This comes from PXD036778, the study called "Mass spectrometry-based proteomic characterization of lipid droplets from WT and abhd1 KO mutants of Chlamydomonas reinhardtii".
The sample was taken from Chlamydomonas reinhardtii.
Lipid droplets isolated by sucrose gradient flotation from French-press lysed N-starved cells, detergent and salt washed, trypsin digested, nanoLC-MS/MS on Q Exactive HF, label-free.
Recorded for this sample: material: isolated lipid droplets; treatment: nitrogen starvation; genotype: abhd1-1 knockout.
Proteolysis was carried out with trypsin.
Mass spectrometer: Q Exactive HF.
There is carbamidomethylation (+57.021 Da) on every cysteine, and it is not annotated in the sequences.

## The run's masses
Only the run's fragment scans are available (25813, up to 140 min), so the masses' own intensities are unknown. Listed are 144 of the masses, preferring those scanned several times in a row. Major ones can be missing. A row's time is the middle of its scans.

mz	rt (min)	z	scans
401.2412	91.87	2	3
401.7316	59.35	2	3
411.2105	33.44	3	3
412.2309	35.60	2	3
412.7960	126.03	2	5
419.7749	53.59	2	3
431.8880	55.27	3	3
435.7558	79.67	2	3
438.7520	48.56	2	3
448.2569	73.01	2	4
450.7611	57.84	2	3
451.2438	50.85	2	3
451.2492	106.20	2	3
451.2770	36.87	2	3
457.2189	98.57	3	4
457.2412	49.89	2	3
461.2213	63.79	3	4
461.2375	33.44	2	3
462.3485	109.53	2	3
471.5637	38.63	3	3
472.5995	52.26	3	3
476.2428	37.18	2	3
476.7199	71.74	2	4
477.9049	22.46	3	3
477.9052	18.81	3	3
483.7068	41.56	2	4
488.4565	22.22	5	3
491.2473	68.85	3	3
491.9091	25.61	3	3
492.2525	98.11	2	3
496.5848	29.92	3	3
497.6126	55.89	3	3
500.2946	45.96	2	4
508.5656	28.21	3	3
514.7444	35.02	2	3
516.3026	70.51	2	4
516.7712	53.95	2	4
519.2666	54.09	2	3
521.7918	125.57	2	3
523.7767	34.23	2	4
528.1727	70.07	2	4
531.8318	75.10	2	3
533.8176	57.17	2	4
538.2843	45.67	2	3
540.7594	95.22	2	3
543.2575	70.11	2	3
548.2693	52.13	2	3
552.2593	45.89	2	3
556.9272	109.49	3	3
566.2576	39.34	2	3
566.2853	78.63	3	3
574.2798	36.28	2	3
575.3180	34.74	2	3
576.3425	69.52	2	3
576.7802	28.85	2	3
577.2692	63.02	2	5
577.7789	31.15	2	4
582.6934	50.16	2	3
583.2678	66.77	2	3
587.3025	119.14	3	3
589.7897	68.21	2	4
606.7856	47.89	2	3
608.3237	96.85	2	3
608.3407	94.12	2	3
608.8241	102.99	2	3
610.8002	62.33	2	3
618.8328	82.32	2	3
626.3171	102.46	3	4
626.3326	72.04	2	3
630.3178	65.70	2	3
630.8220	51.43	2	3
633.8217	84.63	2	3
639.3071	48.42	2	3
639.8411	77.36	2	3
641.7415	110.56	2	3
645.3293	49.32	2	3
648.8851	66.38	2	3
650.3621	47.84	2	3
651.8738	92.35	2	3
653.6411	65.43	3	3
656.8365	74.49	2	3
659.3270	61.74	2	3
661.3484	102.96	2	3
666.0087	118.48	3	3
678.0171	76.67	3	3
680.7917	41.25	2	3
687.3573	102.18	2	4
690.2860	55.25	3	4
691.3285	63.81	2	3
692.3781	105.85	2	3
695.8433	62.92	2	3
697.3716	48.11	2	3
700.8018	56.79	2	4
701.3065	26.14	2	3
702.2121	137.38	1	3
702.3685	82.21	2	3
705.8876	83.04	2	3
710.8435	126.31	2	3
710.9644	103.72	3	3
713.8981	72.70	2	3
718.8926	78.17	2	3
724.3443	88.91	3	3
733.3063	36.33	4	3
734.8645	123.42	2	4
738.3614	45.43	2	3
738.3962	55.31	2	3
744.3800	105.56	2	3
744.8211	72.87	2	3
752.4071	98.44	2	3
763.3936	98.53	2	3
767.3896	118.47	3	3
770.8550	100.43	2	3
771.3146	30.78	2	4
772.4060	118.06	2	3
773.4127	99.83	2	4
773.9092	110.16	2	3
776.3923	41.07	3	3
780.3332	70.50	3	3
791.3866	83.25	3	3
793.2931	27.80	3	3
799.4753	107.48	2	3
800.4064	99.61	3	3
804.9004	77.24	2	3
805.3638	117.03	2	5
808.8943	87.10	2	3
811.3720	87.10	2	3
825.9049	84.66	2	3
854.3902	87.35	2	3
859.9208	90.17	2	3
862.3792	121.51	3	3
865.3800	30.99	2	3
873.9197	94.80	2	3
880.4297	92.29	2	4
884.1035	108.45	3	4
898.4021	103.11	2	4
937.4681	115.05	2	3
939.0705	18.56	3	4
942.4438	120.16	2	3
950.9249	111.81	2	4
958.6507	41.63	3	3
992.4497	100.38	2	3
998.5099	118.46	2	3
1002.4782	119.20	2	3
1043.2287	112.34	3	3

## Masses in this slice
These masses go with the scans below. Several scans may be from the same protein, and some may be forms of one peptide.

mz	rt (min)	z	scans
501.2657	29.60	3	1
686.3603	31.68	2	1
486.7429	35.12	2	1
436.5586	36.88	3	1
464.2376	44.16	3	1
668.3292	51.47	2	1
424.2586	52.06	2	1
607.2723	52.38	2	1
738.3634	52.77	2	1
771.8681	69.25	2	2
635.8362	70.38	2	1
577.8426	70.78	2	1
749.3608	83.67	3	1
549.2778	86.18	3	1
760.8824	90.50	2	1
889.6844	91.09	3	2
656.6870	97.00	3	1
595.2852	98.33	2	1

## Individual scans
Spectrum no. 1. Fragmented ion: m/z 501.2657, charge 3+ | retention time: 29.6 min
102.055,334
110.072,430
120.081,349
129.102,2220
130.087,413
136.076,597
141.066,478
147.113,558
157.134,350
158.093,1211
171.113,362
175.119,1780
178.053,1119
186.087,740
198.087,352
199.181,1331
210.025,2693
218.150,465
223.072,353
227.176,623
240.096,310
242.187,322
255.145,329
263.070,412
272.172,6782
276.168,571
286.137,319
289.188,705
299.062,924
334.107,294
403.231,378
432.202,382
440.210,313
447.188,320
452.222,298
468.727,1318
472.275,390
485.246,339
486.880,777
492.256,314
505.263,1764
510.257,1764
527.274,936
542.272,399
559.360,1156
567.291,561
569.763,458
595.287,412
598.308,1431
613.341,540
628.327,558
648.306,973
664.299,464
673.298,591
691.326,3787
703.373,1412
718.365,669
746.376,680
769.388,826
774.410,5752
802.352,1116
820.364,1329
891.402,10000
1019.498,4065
Putative peptide: NAAIIKAEGESEAAK - 0.99
Fragment annotation:
102.055,334 imm E
110.072,430 unassigned
120.081,349 unassigned
129.102,2220 y1-H2O
130.087,413 y1-NH3
136.076,597 unassigned
141.066,478 unassigned
147.113,558 y1
157.134,350 unassigned
158.093,1211 a2
171.113,362 unassigned
175.119,1780 unassigned
178.053,1119 unassigned
186.087,740 b2
198.087,352 unassigned
199.181,1331 unassigned
210.025,2693 unassigned
218.150,465 y2
223.072,353 unassigned
227.176,623 unassigned
240.096,310 b3-NH3
242.187,322 unassigned
255.145,329 unassigned
263.070,412 unassigned
272.172,6782 unassigned
276.168,571 unassigned
286.137,319 unassigned
289.188,705 y3
299.062,924 unassigned
334.107,294 unassigned
403.231,378 unassigned
432.202,382 unassigned
440.210,313 unassigned
447.188,320 unassigned
452.222,298 unassigned
468.727,1318 unassigned
472.275,390 unassigned
485.246,339 unassigned
486.880,777 unassigned
492.256,314 unassigned
505.263,1764 y5
510.257,1764 y10^2
527.274,936 unassigned
542.272,399 unassigned
559.360,1156 unassigned
567.291,561 unassigned
569.763,458 unassigned
595.287,412 unassigned
598.308,1431 b12-H2O^2
613.341,540 unassigned
628.327,558 unassigned
648.306,973 unassigned
664.299,464 unassigned
673.298,591 unassigned
691.326,3787 y7
703.373,1412 unassigned
718.365,669 unassigned
746.376,680 unassigned
769.388,826 unassigned
774.410,5752 unassigned
802.352,1116 y8-H2O
820.364,1329 y8
891.402,10000 y9
1019.498,4065 y10

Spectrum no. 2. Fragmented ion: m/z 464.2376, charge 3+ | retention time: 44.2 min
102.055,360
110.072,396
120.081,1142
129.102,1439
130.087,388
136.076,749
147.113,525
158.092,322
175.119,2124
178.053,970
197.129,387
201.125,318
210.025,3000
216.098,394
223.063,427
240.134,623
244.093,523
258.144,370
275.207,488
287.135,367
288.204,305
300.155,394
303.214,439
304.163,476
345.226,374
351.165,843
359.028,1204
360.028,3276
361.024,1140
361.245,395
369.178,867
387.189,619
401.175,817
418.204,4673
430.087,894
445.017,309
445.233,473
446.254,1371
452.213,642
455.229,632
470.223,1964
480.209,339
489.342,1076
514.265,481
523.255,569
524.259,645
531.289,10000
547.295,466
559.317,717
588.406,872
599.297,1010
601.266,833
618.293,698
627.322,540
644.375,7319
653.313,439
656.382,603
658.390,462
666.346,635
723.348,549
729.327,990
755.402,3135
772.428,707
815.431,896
Putative peptide: EKETMQILNER - 0.99
Fragment annotation:
102.055,360 a1
110.072,396 unassigned
120.081,1142 unassigned
129.102,1439 unassigned
130.087,388 unassigned
136.076,749 unassigned
147.113,525 unassigned
158.092,322 y1-NH3
175.119,2124 y1
178.053,970 unassigned
197.129,387 unassigned
201.125,318 unassigned
210.025,3000 unassigned
216.098,394 int. NE-CO
223.063,427 unassigned
240.134,623 b2-H2O
244.093,523 int. NE
258.144,370 b2
275.207,488 unassigned
287.135,367 y2-NH3
288.204,305 unassigned
300.155,394 unassigned
303.214,439 unassigned
304.163,476 y2
345.226,374 unassigned
351.165,843 unassigned
359.028,1204 unassigned
360.028,3276 unassigned
361.024,1140 unassigned
361.245,395 unassigned
369.178,867 b3-H2O
387.189,619 b3
401.175,817 y3-NH3
418.204,4673 y3
430.087,894 unassigned
445.017,309 unassigned
445.233,473 unassigned
446.254,1371 unassigned
452.213,642 unassigned
455.229,632 unassigned
470.223,1964 b4-H2O
480.209,339 unassigned
489.342,1076 unassigned
514.265,481 y4-NH3
523.255,569 unassigned
524.259,645 unassigned
531.289,10000 y4
547.295,466 unassigned
559.317,717 unassigned
588.406,872 unassigned
599.297,1010 unassigned
601.266,833 b5-H2O
618.293,698 unassigned
627.322,540 unassigned
644.375,7319 y5
653.313,439 unassigned
656.382,603 unassigned
658.390,462 unassigned
666.346,635 unassigned
723.348,549 unassigned
729.327,990 b6-H2O
755.402,3135 y6-NH3
772.428,707 y6
815.431,896 unassigned

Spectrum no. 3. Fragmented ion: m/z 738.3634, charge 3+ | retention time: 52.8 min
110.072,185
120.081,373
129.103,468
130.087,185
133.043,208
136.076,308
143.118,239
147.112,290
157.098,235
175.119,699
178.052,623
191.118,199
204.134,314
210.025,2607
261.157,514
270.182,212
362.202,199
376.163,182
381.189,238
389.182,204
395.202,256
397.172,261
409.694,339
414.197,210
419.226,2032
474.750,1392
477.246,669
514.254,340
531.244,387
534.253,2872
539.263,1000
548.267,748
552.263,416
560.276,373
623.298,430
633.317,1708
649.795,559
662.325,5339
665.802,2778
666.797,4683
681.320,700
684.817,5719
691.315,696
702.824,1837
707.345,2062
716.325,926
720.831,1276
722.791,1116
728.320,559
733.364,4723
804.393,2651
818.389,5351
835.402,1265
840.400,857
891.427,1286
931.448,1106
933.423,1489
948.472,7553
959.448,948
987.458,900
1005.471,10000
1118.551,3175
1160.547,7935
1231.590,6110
Putative peptide: QEAHLQQLM[+15.9949]LGGSAAGQSGSAR - 0.99
Fragment annotation:
110.072,185 imm H
120.081,373 unassigned
129.103,468 unassigned
130.087,185 unassigned
133.043,208 unassigned
136.076,308 unassigned
143.118,239 unassigned
147.112,290 unassigned
157.098,235 unassigned
175.119,699 y1
178.052,623 unassigned
191.118,199 unassigned
204.134,314 unassigned
210.025,2607 unassigned
261.157,514 unassigned
270.182,212 unassigned
362.202,199 unassigned
376.163,182 unassigned
381.189,238 unassigned
389.182,204 int. QLM[+15.9949]
395.202,256 unassigned
397.172,261 unassigned
409.694,339 b7-NH3^2
414.197,210 unassigned
419.226,2032 unassigned
474.750,1392 b8^2
477.246,669 y5
514.254,340 unassigned
531.244,387 unassigned
534.253,2872 unassigned
539.263,1000 b9-H2O^2
548.267,748 b9^2
552.263,416 unassigned
560.276,373 unassigned
623.298,430 unassigned
633.317,1708 b11^2
649.795,559 unassigned
662.325,5339 y7
665.802,2778 unassigned
666.797,4683 unassigned
681.320,700 y15-NH3^2
684.817,5719 unassigned
691.315,696 unassigned
702.824,1837 unassigned
707.345,2062 b6
716.325,926 y8-NH3
720.831,1276 unassigned
722.791,1116 unassigned
728.320,559 unassigned
733.364,4723 y8
804.393,2651 y9
818.389,5351 b7-NH3
835.402,1265 b7
840.400,857 unassigned
891.427,1286 y10
931.448,1106 b8-NH3
933.423,1489 unassigned
948.472,7553 b8
959.448,948 unassigned
987.458,900 y12-H2O
1005.471,10000 y12
1118.551,3175 y13
1160.547,7935 unassigned
1231.590,6110 unassigned

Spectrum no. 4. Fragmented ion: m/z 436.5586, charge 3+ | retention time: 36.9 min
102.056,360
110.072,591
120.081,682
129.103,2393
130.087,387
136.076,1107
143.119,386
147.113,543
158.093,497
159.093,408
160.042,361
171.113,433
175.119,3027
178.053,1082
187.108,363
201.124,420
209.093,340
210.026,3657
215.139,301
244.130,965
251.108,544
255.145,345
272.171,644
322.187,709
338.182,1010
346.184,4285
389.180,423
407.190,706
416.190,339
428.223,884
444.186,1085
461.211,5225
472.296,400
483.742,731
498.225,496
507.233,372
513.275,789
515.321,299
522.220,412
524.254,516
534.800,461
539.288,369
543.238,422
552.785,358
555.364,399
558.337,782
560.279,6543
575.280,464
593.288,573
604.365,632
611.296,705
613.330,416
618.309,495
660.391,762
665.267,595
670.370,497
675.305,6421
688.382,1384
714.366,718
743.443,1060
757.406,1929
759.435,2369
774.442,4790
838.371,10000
Putative peptide: LLDKYDVN[+0.9840]GNR - 0.99
Fragment annotation:
102.056,360 unassigned
110.072,591 unassigned
120.081,682 unassigned
129.103,2393 unassigned
130.087,387 unassigned
136.076,1107 imm Y
143.119,386 unassigned
147.113,543 unassigned
158.093,497 y1-NH3
159.093,408 unassigned
160.042,361 unassigned
171.113,433 unassigned
175.119,3027 y1
178.053,1082 unassigned
187.108,363 unassigned
201.124,420 unassigned
209.093,340 unassigned
210.026,3657 unassigned
215.139,301 unassigned
244.130,965 int. DK
251.108,544 unassigned
255.145,345 unassigned
272.171,644 unassigned
322.187,709 unassigned
338.182,1010 unassigned
346.184,4285 y3
389.180,423 unassigned
407.190,706 unassigned
416.190,339 unassigned
428.223,884 unassigned
444.186,1085 y4-NH3
461.211,5225 y4
472.296,400 unassigned
483.742,731 y8^2
498.225,496 unassigned
507.233,372 unassigned
513.275,789 unassigned
515.321,299 unassigned
522.220,412 int. DKYD
524.254,516 unassigned
534.800,461 unassigned
539.288,369 unassigned
543.238,422 unassigned
552.785,358 unassigned
555.364,399 unassigned
558.337,782 unassigned
560.279,6543 y5
575.280,464 unassigned
593.288,573 unassigned
604.365,632 unassigned
611.296,705 unassigned
613.330,416 unassigned
618.309,495 unassigned
660.391,762 unassigned
665.267,595 unassigned
670.370,497 unassigned
675.305,6421 y6
688.382,1384 unassigned
714.366,718 unassigned
743.443,1060 unassigned
757.406,1929 unassigned
759.435,2369 unassigned
774.442,4790 unassigned
838.371,10000 y7

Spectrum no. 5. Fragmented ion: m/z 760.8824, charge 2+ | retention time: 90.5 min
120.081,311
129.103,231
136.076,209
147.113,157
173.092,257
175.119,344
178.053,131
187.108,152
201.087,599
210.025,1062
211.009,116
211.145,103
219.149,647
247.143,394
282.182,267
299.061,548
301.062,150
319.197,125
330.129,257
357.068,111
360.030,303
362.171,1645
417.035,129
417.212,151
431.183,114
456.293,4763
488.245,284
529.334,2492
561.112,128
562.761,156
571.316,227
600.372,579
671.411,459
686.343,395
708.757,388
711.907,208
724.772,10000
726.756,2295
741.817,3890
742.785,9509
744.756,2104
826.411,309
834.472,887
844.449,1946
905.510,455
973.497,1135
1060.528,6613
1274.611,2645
Putative peptide: FVDVSESSVDPLAR - 0.99
Fragment annotation:
120.081,311 imm F
129.103,231 unassigned
136.076,209 unassigned
147.113,157 unassigned
173.092,257 unassigned
175.119,344 y1
178.053,131 unassigned
187.108,152 unassigned
201.087,599 unassigned
210.025,1062 unassigned
211.009,116 unassigned
211.145,103 unassigned
219.149,647 a2
247.143,394 b2
282.182,267 int. PLA
299.061,548 unassigned
301.062,150 unassigned
319.197,125 unassigned
330.129,257 unassigned
357.068,111 unassigned
360.030,303 unassigned
362.171,1645 b3
417.035,129 unassigned
417.212,151 unassigned
431.183,114 unassigned
456.293,4763 y4
488.245,284 unassigned
529.334,2492 unassigned
561.112,128 unassigned
562.761,156 unassigned
571.316,227 y5
600.372,579 unassigned
671.411,459 unassigned
686.343,395 unassigned
708.757,388 unassigned
711.907,208 unassigned
724.772,10000 unassigned
726.756,2295 unassigned
741.817,3890 unassigned
742.785,9509 unassigned
744.756,2104 unassigned
826.411,309 unassigned
834.472,887 unassigned
844.449,1946 y8
905.510,455 unassigned
973.497,1135 y9
1060.528,6613 y10
1274.611,2645 y12

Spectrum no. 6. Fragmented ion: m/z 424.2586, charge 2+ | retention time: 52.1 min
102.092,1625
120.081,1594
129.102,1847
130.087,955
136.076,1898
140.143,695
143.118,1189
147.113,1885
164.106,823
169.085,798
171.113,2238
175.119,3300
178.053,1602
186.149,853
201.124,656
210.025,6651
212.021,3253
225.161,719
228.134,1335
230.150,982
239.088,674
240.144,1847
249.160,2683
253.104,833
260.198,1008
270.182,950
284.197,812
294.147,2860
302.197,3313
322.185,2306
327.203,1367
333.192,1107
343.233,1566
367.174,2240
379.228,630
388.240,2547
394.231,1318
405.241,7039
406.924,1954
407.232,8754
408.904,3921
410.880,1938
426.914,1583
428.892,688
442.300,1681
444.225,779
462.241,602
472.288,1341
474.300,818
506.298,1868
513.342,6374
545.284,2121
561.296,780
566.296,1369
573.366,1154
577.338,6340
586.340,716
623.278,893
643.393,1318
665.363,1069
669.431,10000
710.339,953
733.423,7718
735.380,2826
Putative peptide: IGVAVLM[+15.9949]K as its M+1 isotope - 0.99
Fragment annotation:
102.092,1625 unassigned
120.081,1594 unassigned
129.102,1847 y1-H2O
130.087,955 y1-NH3
136.076,1898 unassigned
140.143,695 unassigned
143.118,1189 a2
147.113,1885 y1
164.106,823 unassigned
169.085,798 unassigned
171.113,2238 b2
175.119,3300 unassigned
178.053,1602 unassigned
186.149,853 unassigned
201.124,656 unassigned
210.025,6651 unassigned
212.021,3253 unassigned
225.161,719 unassigned
228.134,1335 int. GVA
230.150,982 y2-CH4SO
239.088,674 unassigned
240.144,1847 unassigned
249.160,2683 unassigned
253.104,833 unassigned
260.198,1008 unassigned
270.182,950 b3
284.197,812 int. AVL
294.147,2860 y2
302.197,3313 unassigned
322.185,2306 unassigned
327.203,1367 int. GVAV
333.192,1107 unassigned
343.233,1566 y3-CH4SO
367.174,2240 unassigned
379.228,630 unassigned
388.240,2547 unassigned
394.231,1318 unassigned
405.241,7039 unassigned
406.924,1954 unassigned
407.232,8754 y3
408.904,3921 unassigned
410.880,1938 unassigned
426.914,1583 unassigned
428.892,688 unassigned
442.300,1681 y4-CH4SO
444.225,779 unassigned
462.241,602 unassigned
472.288,1341 unassigned
474.300,818 unassigned
506.298,1868 y4
513.342,6374 y5-CH4SO
545.284,2121 unassigned
561.296,780 unassigned
566.296,1369 unassigned
573.366,1154 unassigned
577.338,6340 y5
586.340,716 unassigned
623.278,893 unassigned
643.393,1318 unassigned
665.363,1069 unassigned
669.431,10000 y7-CH4SO
710.339,953 unassigned
733.423,7718 y7
735.380,2826 unassigned

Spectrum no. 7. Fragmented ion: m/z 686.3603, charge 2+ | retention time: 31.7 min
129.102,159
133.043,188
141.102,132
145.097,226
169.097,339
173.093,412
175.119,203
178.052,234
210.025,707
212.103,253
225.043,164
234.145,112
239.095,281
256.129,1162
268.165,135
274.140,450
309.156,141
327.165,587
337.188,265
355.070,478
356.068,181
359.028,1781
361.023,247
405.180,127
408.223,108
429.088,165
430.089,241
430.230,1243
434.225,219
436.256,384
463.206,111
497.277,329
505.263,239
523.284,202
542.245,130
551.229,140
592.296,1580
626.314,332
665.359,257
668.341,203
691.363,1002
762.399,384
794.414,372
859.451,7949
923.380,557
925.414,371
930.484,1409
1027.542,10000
Putative peptide: TATAPAPAVSAAESK - 0.99
Fragment annotation:
129.102,159 y1-H2O
133.043,188 unassigned
141.102,132 int. AP-CO
145.097,226 a2
169.097,339 int. AP
173.093,412 b2
175.119,203 unassigned
178.052,234 unassigned
210.025,707 unassigned
212.103,253 unassigned
225.043,164 unassigned
234.145,112 y2
239.095,281 unassigned
256.129,1162 b3-H2O
268.165,135 int. PAV
274.140,450 b3
309.156,141 unassigned
327.165,587 b4-H2O
337.188,265 int. APAP
355.070,478 unassigned
356.068,181 unassigned
359.028,1781 unassigned
361.023,247 unassigned
405.180,127 unassigned
408.223,108 unassigned
429.088,165 unassigned
430.089,241 unassigned
430.230,1243 y9^2
434.225,219 y4
436.256,384 int. PAPAV
463.206,111 unassigned
497.277,329 unassigned
505.263,239 y5
523.284,202 int. PAPAVS
542.245,130 unassigned
551.229,140 unassigned
592.296,1580 y6
626.314,332 unassigned
665.359,257 unassigned
668.341,203 unassigned
691.363,1002 y7
762.399,384 y8
794.414,372 unassigned
859.451,7949 y9
923.380,557 unassigned
925.414,371 unassigned
930.484,1409 y10
1027.542,10000 y11

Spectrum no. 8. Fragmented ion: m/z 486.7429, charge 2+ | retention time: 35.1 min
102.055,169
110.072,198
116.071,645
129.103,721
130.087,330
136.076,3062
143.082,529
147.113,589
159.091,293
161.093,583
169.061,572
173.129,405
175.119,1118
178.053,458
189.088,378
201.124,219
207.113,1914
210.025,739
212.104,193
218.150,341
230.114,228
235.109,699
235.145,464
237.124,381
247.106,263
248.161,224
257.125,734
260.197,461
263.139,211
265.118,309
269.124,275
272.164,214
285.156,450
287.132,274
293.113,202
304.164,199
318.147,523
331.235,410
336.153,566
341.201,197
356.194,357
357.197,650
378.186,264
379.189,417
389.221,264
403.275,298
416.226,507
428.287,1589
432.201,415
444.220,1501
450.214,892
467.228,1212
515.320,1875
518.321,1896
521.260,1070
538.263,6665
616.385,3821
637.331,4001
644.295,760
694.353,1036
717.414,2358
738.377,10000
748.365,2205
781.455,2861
Putative peptide: AYTVAYER - 0.99
Fragment annotation:
102.055,169 imm E
110.072,198 unassigned
116.071,645 unassigned
129.103,721 unassigned
130.087,330 unassigned
136.076,3062 imm Y
143.082,529 unassigned
147.113,589 unassigned
159.091,293 unassigned
161.093,583 unassigned
169.061,572 unassigned
173.129,405 int. TV-CO
175.119,1118 y1
178.053,458 unassigned
189.088,378 unassigned
201.124,219 int. TV
207.113,1914 a2
210.025,739 unassigned
212.104,193 unassigned
218.150,341 unassigned
230.114,228 unassigned
235.109,699 b2
235.145,464 unassigned
237.124,381 int. YT-CO
247.106,263 int. YT-H2O
248.161,224 unassigned
257.125,734 unassigned
260.197,461 unassigned
263.139,211 unassigned
265.118,309 int. YT
269.124,275 unassigned
272.164,214 unassigned
285.156,450 unassigned
287.132,274 y2-NH3
293.113,202 int. YE
304.164,199 y2
318.147,523 b3-H2O
331.235,410 unassigned
336.153,566 b3
341.201,197 unassigned
356.194,357 unassigned
357.197,650 unassigned
378.186,264 unassigned
379.189,417 unassigned
389.221,264 unassigned
403.275,298 unassigned
416.226,507 unassigned
428.287,1589 unassigned
432.201,415 unassigned
444.220,1501 unassigned
450.214,892 unassigned
467.228,1212 y3
515.320,1875 unassigned
518.321,1896 unassigned
521.260,1070 unassigned
538.263,6665 y4
616.385,3821 unassigned
637.331,4001 y5
644.295,760 unassigned
694.353,1036 unassigned
717.414,2358 unassigned
738.377,10000 y6
748.365,2205 unassigned
781.455,2861 unassigned

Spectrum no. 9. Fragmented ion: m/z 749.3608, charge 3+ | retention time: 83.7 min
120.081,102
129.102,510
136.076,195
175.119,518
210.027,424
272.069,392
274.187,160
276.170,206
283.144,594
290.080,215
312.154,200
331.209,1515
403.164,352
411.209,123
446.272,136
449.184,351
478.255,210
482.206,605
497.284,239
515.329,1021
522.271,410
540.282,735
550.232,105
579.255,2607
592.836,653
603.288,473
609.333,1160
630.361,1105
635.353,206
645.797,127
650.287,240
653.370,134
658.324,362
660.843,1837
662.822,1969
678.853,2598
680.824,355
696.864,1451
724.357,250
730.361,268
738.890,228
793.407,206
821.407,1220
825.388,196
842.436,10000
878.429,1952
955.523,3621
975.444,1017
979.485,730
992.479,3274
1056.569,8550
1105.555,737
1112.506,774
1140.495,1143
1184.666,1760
Putative peptide: GGGGGGGGRDPDSLLNGPDYASLR as its M+1 isotope - 0.90
Fragment annotation:
120.081,102 unassigned
129.102,510 unassigned
136.076,195 imm Y
175.119,518 y1
210.027,424 unassigned
272.069,392 unassigned
274.187,160 unassigned
276.170,206 unassigned
283.144,594 unassigned
290.080,215 unassigned
312.154,200 unassigned
331.209,1515 unassigned
403.164,352 unassigned
411.209,123 y7^2
446.272,136 y4
449.184,351 unassigned
478.255,210 unassigned
482.206,605 unassigned
497.284,239 unassigned
515.329,1021 unassigned
522.271,410 unassigned
540.282,735 unassigned
550.232,105 unassigned
579.255,2607 unassigned
592.836,653 unassigned
603.288,473 unassigned
609.333,1160 y5
630.361,1105 unassigned
635.353,206 unassigned
645.797,127 unassigned
650.287,240 unassigned
653.370,134 unassigned
658.324,362 unassigned
660.843,1837 unassigned
662.822,1969 unassigned
678.853,2598 unassigned
680.824,355 unassigned
696.864,1451 unassigned
724.357,250 y6
730.361,268 unassigned
738.890,228 unassigned
793.407,206 unassigned
821.407,1220 y7
825.388,196 unassigned
842.436,10000 unassigned
878.429,1952 y8
955.523,3621 unassigned
975.444,1017 y9-NH3
979.485,730 unassigned
992.479,3274 y9
1056.569,8550 unassigned
1105.555,737 y10
1112.506,774 a14
1140.495,1143 b14
1184.666,1760 unassigned

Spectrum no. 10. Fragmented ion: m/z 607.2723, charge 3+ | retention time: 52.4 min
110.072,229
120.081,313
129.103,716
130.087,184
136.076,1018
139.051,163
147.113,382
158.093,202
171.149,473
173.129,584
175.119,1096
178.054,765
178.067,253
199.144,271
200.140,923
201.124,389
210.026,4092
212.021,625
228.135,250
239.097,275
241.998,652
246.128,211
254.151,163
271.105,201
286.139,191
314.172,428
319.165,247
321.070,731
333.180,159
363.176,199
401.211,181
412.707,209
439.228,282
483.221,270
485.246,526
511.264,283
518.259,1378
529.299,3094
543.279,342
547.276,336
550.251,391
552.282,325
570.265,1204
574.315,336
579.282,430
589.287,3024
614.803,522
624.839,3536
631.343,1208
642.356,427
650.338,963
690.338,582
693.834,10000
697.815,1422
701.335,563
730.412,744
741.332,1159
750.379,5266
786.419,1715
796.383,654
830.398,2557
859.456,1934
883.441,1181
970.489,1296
Putative peptide: CCISAAPYRGVSCYR - 0.99
Fragment annotation:
110.072,229 unassigned
120.081,313 unassigned
129.103,716 unassigned
130.087,184 unassigned
136.076,1018 imm Y
139.051,163 unassigned
147.113,382 unassigned
158.093,202 y1-NH3
171.149,473 unassigned
173.129,584 unassigned
175.119,1096 y1
178.054,765 unassigned
178.067,253 unassigned
199.144,271 unassigned
200.140,923 unassigned
201.124,389 unassigned
210.026,4092 unassigned
212.021,625 unassigned
228.135,250 unassigned
239.097,275 unassigned
241.998,652 unassigned
246.128,211 unassigned
254.151,163 unassigned
271.105,201 unassigned
286.139,191 unassigned
314.172,428 unassigned
319.165,247 unassigned
321.070,731 b2
333.180,159 unassigned
363.176,199 unassigned
401.211,181 unassigned
412.707,209 unassigned
439.228,282 unassigned
483.221,270 unassigned
485.246,526 unassigned
511.264,283 unassigned
518.259,1378 unassigned
529.299,3094 unassigned
543.279,342 unassigned
547.276,336 unassigned
550.251,391 unassigned
552.282,325 unassigned
570.265,1204 unassigned
574.315,336 unassigned
579.282,430 y9^2
589.287,3024 unassigned
614.803,522 y10^2
624.839,3536 unassigned
631.343,1208 unassigned
642.356,427 unassigned
650.338,963 unassigned
690.338,582 unassigned
693.834,10000 y12^2
697.815,1422 unassigned
701.335,563 unassigned
730.412,744 unassigned
741.332,1159 y6
750.379,5266 y13^2
786.419,1715 unassigned
796.383,654 unassigned
830.398,2557 y14^2
859.456,1934 unassigned
883.441,1181 unassigned
970.489,1296 unassigned

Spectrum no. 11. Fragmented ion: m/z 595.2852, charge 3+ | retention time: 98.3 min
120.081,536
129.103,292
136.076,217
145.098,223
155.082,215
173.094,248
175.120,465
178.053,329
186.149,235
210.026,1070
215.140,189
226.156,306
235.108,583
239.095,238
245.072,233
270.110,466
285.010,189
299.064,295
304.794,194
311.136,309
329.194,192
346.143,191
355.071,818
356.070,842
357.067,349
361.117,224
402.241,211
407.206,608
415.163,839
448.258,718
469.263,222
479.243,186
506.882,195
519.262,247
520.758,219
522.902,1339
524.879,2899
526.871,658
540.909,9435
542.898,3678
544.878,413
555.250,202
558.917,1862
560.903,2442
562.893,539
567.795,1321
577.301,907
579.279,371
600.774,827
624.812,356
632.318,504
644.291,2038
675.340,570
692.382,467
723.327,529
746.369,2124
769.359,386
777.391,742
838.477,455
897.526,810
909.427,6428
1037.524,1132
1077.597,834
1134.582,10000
Putative peptide: ATDFTNPKYNYFFR - 0.99
Fragment annotation:
120.081,536 imm F
129.103,292 unassigned
136.076,217 imm Y
145.098,223 a2
155.082,215 b2-H2O
173.094,248 b2
175.120,465 y1
178.053,329 unassigned
186.149,235 unassigned
210.026,1070 unassigned
215.140,189 unassigned
226.156,306 unassigned
235.108,583 unassigned
239.095,238 unassigned
245.072,233 unassigned
270.110,466 b3-H2O
285.010,189 unassigned
299.064,295 unassigned
304.794,194 unassigned
311.136,309 unassigned
329.194,192 unassigned
346.143,191 unassigned
355.071,818 unassigned
356.070,842 unassigned
357.067,349 unassigned
361.117,224 unassigned
402.241,211 unassigned
407.206,608 unassigned
415.163,839 unassigned
448.258,718 unassigned
469.263,222 y3
479.243,186 unassigned
506.882,195 unassigned
519.262,247 y7^2
520.758,219 unassigned
522.902,1339 unassigned
524.879,2899 unassigned
526.871,658 unassigned
540.909,9435 unassigned
542.898,3678 unassigned
544.878,413 unassigned
555.250,202 unassigned
558.917,1862 unassigned
560.903,2442 unassigned
562.893,539 unassigned
567.795,1321 y8^2
577.301,907 unassigned
579.279,371 unassigned
600.774,827 unassigned
624.812,356 y9^2
632.318,504 y4
644.291,2038 unassigned
675.340,570 y10^2
692.382,467 unassigned
723.327,529 b12-NH3^2
746.369,2124 y5
769.359,386 unassigned
777.391,742 unassigned
838.477,455 unassigned
897.526,810 unassigned
909.427,6428 y6
1037.524,1132 y7
1077.597,834 unassigned
1134.582,10000 y8

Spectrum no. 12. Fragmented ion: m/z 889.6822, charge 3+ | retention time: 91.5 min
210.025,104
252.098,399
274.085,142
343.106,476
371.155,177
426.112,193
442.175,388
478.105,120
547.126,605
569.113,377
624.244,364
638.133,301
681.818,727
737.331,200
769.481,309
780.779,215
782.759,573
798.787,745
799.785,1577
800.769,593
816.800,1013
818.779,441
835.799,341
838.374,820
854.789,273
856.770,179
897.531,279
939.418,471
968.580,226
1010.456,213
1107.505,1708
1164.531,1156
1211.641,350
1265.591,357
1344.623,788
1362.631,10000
Putative peptide: unknown

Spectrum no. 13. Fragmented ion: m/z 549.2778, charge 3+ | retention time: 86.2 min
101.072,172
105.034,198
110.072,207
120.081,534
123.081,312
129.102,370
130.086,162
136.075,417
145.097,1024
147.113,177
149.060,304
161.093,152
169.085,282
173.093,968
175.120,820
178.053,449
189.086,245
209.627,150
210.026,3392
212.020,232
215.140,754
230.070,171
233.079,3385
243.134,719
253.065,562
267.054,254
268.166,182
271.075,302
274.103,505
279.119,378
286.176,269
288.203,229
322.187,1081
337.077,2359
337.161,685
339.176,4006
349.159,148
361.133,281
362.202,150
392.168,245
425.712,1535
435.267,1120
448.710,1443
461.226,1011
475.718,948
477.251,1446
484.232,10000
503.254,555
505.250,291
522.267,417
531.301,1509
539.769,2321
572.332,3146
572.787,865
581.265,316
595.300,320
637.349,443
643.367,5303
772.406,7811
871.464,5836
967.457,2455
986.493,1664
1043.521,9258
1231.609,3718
Putative peptide: TALESTGDVEAHLFR - 0.99
Fragment annotation:
101.072,172 unassigned
105.034,198 unassigned
110.072,207 imm H
120.081,534 imm F
123.081,312 unassigned
129.102,370 unassigned
130.086,162 unassigned
136.075,417 unassigned
145.097,1024 a2
147.113,177 unassigned
149.060,304 unassigned
161.093,152 int. ST-CO
169.085,282 unassigned
173.093,968 b2
175.120,820 y1
178.053,449 unassigned
189.086,245 int. ST
209.627,150 y3-NH3^2
210.026,3392 unassigned
212.020,232 unassigned
215.140,754 int. LE-CO
230.070,171 unassigned
233.079,3385 unassigned
243.134,719 int. LE
253.065,562 unassigned
267.054,254 unassigned
268.166,182 b3-H2O
271.075,302 unassigned
274.103,505 int. TGD
279.119,378 unassigned
286.176,269 b3
288.203,229 unassigned
322.187,1081 y2
337.077,2359 unassigned
337.161,685 unassigned
339.176,4006 unassigned
349.159,148 unassigned
361.133,281 int. STGD
362.202,150 unassigned
392.168,245 unassigned
425.712,1535 unassigned
435.267,1120 y3
448.710,1443 unassigned
461.226,1011 unassigned
475.718,948 unassigned
477.251,1446 unassigned
484.232,10000 b5-H2O
503.254,555 unassigned
505.250,291 unassigned
522.267,417 y9^2
531.301,1509 unassigned
539.769,2321 unassigned
572.332,3146 y4
572.787,865 y10^2
581.265,316 unassigned
595.300,320 unassigned
637.349,443 unassigned
643.367,5303 y5
772.406,7811 y6
871.464,5836 y7
967.457,2455 unassigned
986.493,1664 y8
1043.521,9258 y9
1231.609,3718 y11

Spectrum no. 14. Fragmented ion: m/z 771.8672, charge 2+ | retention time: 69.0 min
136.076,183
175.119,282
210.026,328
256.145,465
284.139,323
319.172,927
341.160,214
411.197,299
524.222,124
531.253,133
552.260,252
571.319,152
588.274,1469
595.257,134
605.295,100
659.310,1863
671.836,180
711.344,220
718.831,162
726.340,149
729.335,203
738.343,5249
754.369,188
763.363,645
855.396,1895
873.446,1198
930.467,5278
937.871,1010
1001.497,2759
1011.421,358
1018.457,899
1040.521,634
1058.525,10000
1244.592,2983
Putative peptide: GGSPWGAGTLAGPDGSR - 0.99
Fragment annotation:
136.076,183 unassigned
175.119,282 y1
210.026,328 unassigned
256.145,465 int. PW-CO
284.139,323 int. PW
319.172,927 y3
341.160,214 int. PWG
411.197,299 unassigned
524.222,124 b6-H2O
531.253,133 y5
552.260,252 unassigned
571.319,152 unassigned
588.274,1469 y6
595.257,134 b7-H2O
605.295,100 unassigned
659.310,1863 y7
671.836,180 unassigned
711.344,220 unassigned
718.831,162 unassigned
726.340,149 unassigned
729.335,203 unassigned
738.343,5249 unassigned
754.369,188 unassigned
763.363,645 unassigned
855.396,1895 unassigned
873.446,1198 y9
930.467,5278 y10
937.871,1010 unassigned
1001.497,2759 y11
1011.421,358 unassigned
1018.457,899 unassigned
1040.521,634 y12-H2O
1058.525,10000 y12
1244.592,2983 y13

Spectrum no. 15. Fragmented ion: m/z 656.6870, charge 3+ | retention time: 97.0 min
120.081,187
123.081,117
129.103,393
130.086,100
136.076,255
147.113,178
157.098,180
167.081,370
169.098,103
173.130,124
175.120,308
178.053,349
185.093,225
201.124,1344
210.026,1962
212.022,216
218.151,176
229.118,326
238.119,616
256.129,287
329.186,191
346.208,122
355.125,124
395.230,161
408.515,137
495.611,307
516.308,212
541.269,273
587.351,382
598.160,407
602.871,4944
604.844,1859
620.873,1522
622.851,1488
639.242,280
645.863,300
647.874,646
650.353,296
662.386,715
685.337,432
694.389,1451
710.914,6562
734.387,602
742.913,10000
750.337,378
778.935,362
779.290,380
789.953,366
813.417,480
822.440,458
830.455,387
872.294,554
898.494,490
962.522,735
Putative peptide: DLPSAPPSLKEVM[+15.9949]AGIQAK - 0.99
Fragment annotation:
120.081,187 unassigned
123.081,117 unassigned
129.103,393 y1-H2O
130.086,100 y1-NH3
136.076,255 unassigned
147.113,178 y1
157.098,180 unassigned
167.081,370 unassigned
169.098,103 unassigned
173.130,124 unassigned
175.120,308 unassigned
178.053,349 unassigned
185.093,225 unassigned
201.124,1344 a2
210.026,1962 unassigned
212.022,216 unassigned
218.151,176 y2
229.118,326 b2
238.119,616 int. PSA-H2O
256.129,287 int. PSA
329.186,191 y3-NH3
346.208,122 y3
355.125,124 unassigned
395.230,161 int. PPSL
408.515,137 unassigned
495.611,307 unassigned
516.308,212 y5
541.269,273 unassigned
587.351,382 y6
598.160,407 unassigned
602.871,4944 unassigned
604.844,1859 unassigned
620.873,1522 unassigned
622.851,1488 unassigned
639.242,280 unassigned
645.863,300 y12^2
647.874,646 unassigned
650.353,296 unassigned
662.386,715 y13-CH4SO^2
685.337,432 unassigned
694.389,1451 y13^2
710.914,6562 y14-CH4SO^2
734.387,602 y7
742.913,10000 y14^2
750.337,378 unassigned
778.935,362 unassigned
779.290,380 unassigned
789.953,366 unassigned
813.417,480 unassigned
822.440,458 unassigned
830.455,387 unassigned
872.294,554 unassigned
898.494,490 y9-CH4SO
962.522,735 unassigned

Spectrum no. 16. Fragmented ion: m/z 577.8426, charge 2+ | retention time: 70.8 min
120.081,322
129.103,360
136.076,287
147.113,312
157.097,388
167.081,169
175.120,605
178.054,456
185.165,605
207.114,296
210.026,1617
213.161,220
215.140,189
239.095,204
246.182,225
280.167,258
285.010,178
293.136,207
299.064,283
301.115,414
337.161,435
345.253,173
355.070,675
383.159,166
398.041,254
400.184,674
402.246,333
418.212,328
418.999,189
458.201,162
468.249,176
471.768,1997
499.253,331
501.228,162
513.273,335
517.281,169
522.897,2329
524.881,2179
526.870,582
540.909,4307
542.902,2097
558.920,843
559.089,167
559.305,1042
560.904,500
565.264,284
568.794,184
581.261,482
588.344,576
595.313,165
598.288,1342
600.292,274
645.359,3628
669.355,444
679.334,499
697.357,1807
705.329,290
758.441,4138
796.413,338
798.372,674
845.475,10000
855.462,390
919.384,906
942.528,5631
Putative peptide: VLPSIGNEVVK - 0.99
Fragment annotation:
120.081,322 unassigned
129.103,360 y1-H2O
136.076,287 unassigned
147.113,312 y1
157.097,388 unassigned
167.081,169 unassigned
175.120,605 unassigned
178.054,456 unassigned
185.165,605 a2
207.114,296 unassigned
210.026,1617 unassigned
213.161,220 b2
215.140,189 unassigned
239.095,204 unassigned
246.182,225 y2
280.167,258 unassigned
285.010,178 unassigned
293.136,207 unassigned
299.064,283 unassigned
301.115,414 int. GNE
337.161,435 unassigned
345.253,173 y3
355.070,675 unassigned
383.159,166 unassigned
398.041,254 unassigned
400.184,674 int. GNEV
402.246,333 unassigned
418.212,328 unassigned
418.999,189 unassigned
458.201,162 unassigned
468.249,176 unassigned
471.768,1997 y9^2
499.253,331 unassigned
501.228,162 unassigned
513.273,335 unassigned
517.281,169 unassigned
522.897,2329 unassigned
524.881,2179 unassigned
526.870,582 unassigned
540.909,4307 unassigned
542.902,2097 unassigned
558.920,843 unassigned
559.089,167 unassigned
559.305,1042 unassigned
560.904,500 unassigned
565.264,284 unassigned
568.794,184 unassigned
581.261,482 unassigned
588.344,576 unassigned
595.313,165 unassigned
598.288,1342 int. PSIGNE
600.292,274 unassigned
645.359,3628 y6
669.355,444 unassigned
679.334,499 unassigned
697.357,1807 unassigned
705.329,290 unassigned
758.441,4138 y7
796.413,338 unassigned
798.372,674 unassigned
845.475,10000 y8
855.462,390 unassigned
919.384,906 unassigned
942.528,5631 y9

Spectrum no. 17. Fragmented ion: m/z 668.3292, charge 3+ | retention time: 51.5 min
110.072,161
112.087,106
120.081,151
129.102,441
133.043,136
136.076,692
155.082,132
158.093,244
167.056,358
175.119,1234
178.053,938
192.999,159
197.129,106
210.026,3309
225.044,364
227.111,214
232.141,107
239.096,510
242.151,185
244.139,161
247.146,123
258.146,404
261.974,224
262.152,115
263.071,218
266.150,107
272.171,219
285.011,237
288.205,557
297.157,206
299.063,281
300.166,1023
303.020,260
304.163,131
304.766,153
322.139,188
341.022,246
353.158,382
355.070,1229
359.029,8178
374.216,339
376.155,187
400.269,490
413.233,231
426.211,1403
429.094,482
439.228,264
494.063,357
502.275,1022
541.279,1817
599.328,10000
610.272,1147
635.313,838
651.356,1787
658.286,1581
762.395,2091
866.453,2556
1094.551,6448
Putative peptide: SRPVGPSGGALDM[+15.9949]YPGAAAGR - 0.90
Fragment annotation:
110.072,161 unassigned
112.087,106 imm R-NH3
120.081,151 unassigned
129.102,441 unassigned
133.043,136 unassigned
136.076,692 imm Y
155.082,132 int. GP
158.093,244 y1-NH3
167.056,358 unassigned
175.119,1234 y1
178.053,938 unassigned
192.999,159 unassigned
197.129,106 int. PV
210.026,3309 unassigned
225.044,364 unassigned
227.111,214 b2-NH3
232.141,107 y2
239.096,510 unassigned
242.151,185 int. GAL
244.139,161 b2
247.146,123 unassigned
258.146,404 unassigned
261.974,224 unassigned
262.152,115 unassigned
263.071,218 int. DM[+15.9949]
266.150,107 unassigned
272.171,219 unassigned
285.011,237 unassigned
288.205,557 unassigned
297.157,206 int. PGAA
299.063,281 unassigned
300.166,1023 y7^2
303.020,260 unassigned
304.163,131 unassigned
304.766,153 unassigned
322.139,188 unassigned
341.022,246 unassigned
353.158,382 unassigned
355.070,1229 unassigned
359.029,8178 unassigned
374.216,339 y4
376.155,187 int. LDM[+15.9949]
400.269,490 unassigned
413.233,231 unassigned
426.211,1403 unassigned
429.094,482 unassigned
439.228,264 unassigned
494.063,357 unassigned
502.275,1022 y6
541.279,1817 unassigned
599.328,10000 y7
610.272,1147 unassigned
635.313,838 unassigned
651.356,1787 unassigned
658.286,1581 unassigned
762.395,2091 y8
866.453,2556 b10
1094.551,6448 b12

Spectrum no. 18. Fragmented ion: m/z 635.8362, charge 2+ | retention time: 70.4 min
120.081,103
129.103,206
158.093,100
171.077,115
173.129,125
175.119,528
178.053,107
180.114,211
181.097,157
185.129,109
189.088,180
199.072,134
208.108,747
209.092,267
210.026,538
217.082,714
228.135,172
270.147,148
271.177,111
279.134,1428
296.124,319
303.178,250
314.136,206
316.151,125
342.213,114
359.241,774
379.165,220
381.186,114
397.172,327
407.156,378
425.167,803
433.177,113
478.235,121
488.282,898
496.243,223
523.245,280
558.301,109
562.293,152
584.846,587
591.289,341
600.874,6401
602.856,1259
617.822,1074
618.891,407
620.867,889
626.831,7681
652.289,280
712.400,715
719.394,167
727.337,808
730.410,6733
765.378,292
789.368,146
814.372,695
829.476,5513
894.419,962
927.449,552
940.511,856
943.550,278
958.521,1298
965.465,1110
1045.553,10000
Putative peptide: QPSEVELEALR - 0.99
Fragment annotation:
120.081,103 unassigned
129.103,206 unassigned
158.093,100 y1-NH3
171.077,115 unassigned
173.129,125 unassigned
175.119,528 y1
178.053,107 unassigned
180.114,211 unassigned
181.097,157 unassigned
185.129,109 int. AL
189.088,180 int. SE-CO
199.072,134 int. SE-H2O
208.108,747 b2-H2O
209.092,267 b2-NH3
210.026,538 unassigned
217.082,714 int. SE
228.135,172 unassigned
270.147,148 unassigned
271.177,111 y2-NH3
279.134,1428 unassigned
296.124,319 b3-NH3
303.178,250 unassigned
314.136,206 int. PSE
316.151,125 int. SEV
342.213,114 y3-NH3
359.241,774 y3
379.165,220 unassigned
381.186,114 unassigned
397.172,327 unassigned
407.156,378 unassigned
425.167,803 b4-NH3
433.177,113 unassigned
478.235,121 unassigned
488.282,898 y4
496.243,223 unassigned
523.245,280 unassigned
558.301,109 unassigned
562.293,152 unassigned
584.846,587 unassigned
591.289,341 unassigned
600.874,6401 unassigned
602.856,1259 unassigned
617.822,1074 unassigned
618.891,407 unassigned
620.867,889 unassigned
626.831,7681 p-H2O^2
652.289,280 b6-H2O
712.400,715 y6-H2O
719.394,167 unassigned
727.337,808 unassigned
730.410,6733 y6
765.378,292 b7-H2O
789.368,146 unassigned
814.372,695 unassigned
829.476,5513 y7
894.419,962 b8-H2O
927.449,552 unassigned
940.511,856 y8-H2O
943.550,278 unassigned
958.521,1298 y8
965.465,1110 b9-H2O
1045.553,10000 y9

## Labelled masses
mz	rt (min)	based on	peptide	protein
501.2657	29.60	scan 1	NAAIIKAEGESEAAK	Prohibitin (A8J633)
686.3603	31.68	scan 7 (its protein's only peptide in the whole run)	TATAPAPAVSAAESK	Syntaxin 6 (Q8S4W5) (rests on one peptide)
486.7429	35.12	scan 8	AYTVAYER	Uncharacterized protein (A8IRD3)
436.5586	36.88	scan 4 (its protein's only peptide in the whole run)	LLDKYDVN[+0.9840]GNR	EF-hand domain-containing protein (A8I3M2) (rests on one peptide)
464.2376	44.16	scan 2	EKETMQILNER	-
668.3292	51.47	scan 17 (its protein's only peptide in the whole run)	SRPVGPSGGALDM[+15.9949]YPGAAAGR	ABC transmembrane type-1 domain-containing protein (A0A2K3DWD8) (rests on one peptide)
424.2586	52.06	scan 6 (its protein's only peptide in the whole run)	IGVAVLM[+15.9949]K as its M+1 isotope	EF-hand domain-containing protein (A8I3M2) (rests on one peptide)
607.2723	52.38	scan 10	CCISAAPYRGVSCYR	-
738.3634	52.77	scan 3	QEAHLQQLM[+15.9949]LGGSAAGQSGSAR	Peroxisomal membrane protein PEX14 (A0A2K3DBE3)
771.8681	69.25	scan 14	GGSPWGAGTLAGPDGSR	NAD(P)H dehydrogenase (quinone) (A8I0H0)
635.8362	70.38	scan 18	QPSEVELEALR	NAD(P)H dehydrogenase (quinone) (A8I0H0)
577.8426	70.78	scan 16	VLPSIGNEVVK	Prohibitin (A8J633)
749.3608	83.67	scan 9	GGGGGGGGRDPDSLLNGPDYASLR as its M+1 isotope	Peroxisomal membrane protein PEX14 (A0A2K3DBE3)
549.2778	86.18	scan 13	TALESTGDVEAHLFR	NAD(P)H dehydrogenase (quinone) (A8I0H0)
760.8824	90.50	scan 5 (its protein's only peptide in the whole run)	FVDVSESSVDPLAR	THIF-type NAD/FAD binding fold domain-containing protein (A0A2K3DW95) (rests on one peptide)
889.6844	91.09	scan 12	unassigned	-
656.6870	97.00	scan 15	DLPSAPPSLKEVM[+15.9949]AGIQAK	Uncharacterized protein (A8IVG9)
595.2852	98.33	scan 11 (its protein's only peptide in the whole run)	ATDFTNPKYNYFFR	Uncharacterized protein (A0A2K3D1M1) (rests on one peptide)

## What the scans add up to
- Scans 1 and 16: 2 peptides of Prohibitin (CHLRE_12g519350v5, A8J633). These scans cover residues 126-136 and 216-230 of its 282 residues.
- Scans 3 and 9: 2 peptides of Peroxisomal membrane protein PEX14 (CHLRE_10g454025v5, A0A2K3DBE3). These scans cover residues 269-290 and 332-355 of its 484 residues.
- Scans 4 and 6: 2 peptides of EF-hand domain-containing protein (CHLRE_02g108900v5, A8I3M2). These scans cover residues 87-97 and 126-133 of its 176 residues.
- Scans 13, 14 and 18: 3 peptides of NAD(P)H dehydrogenase (quinone) (CHLRE_10g456000v5, A8I0H0). These scans cover residues 101-115 and 237-264 of its 279 residues.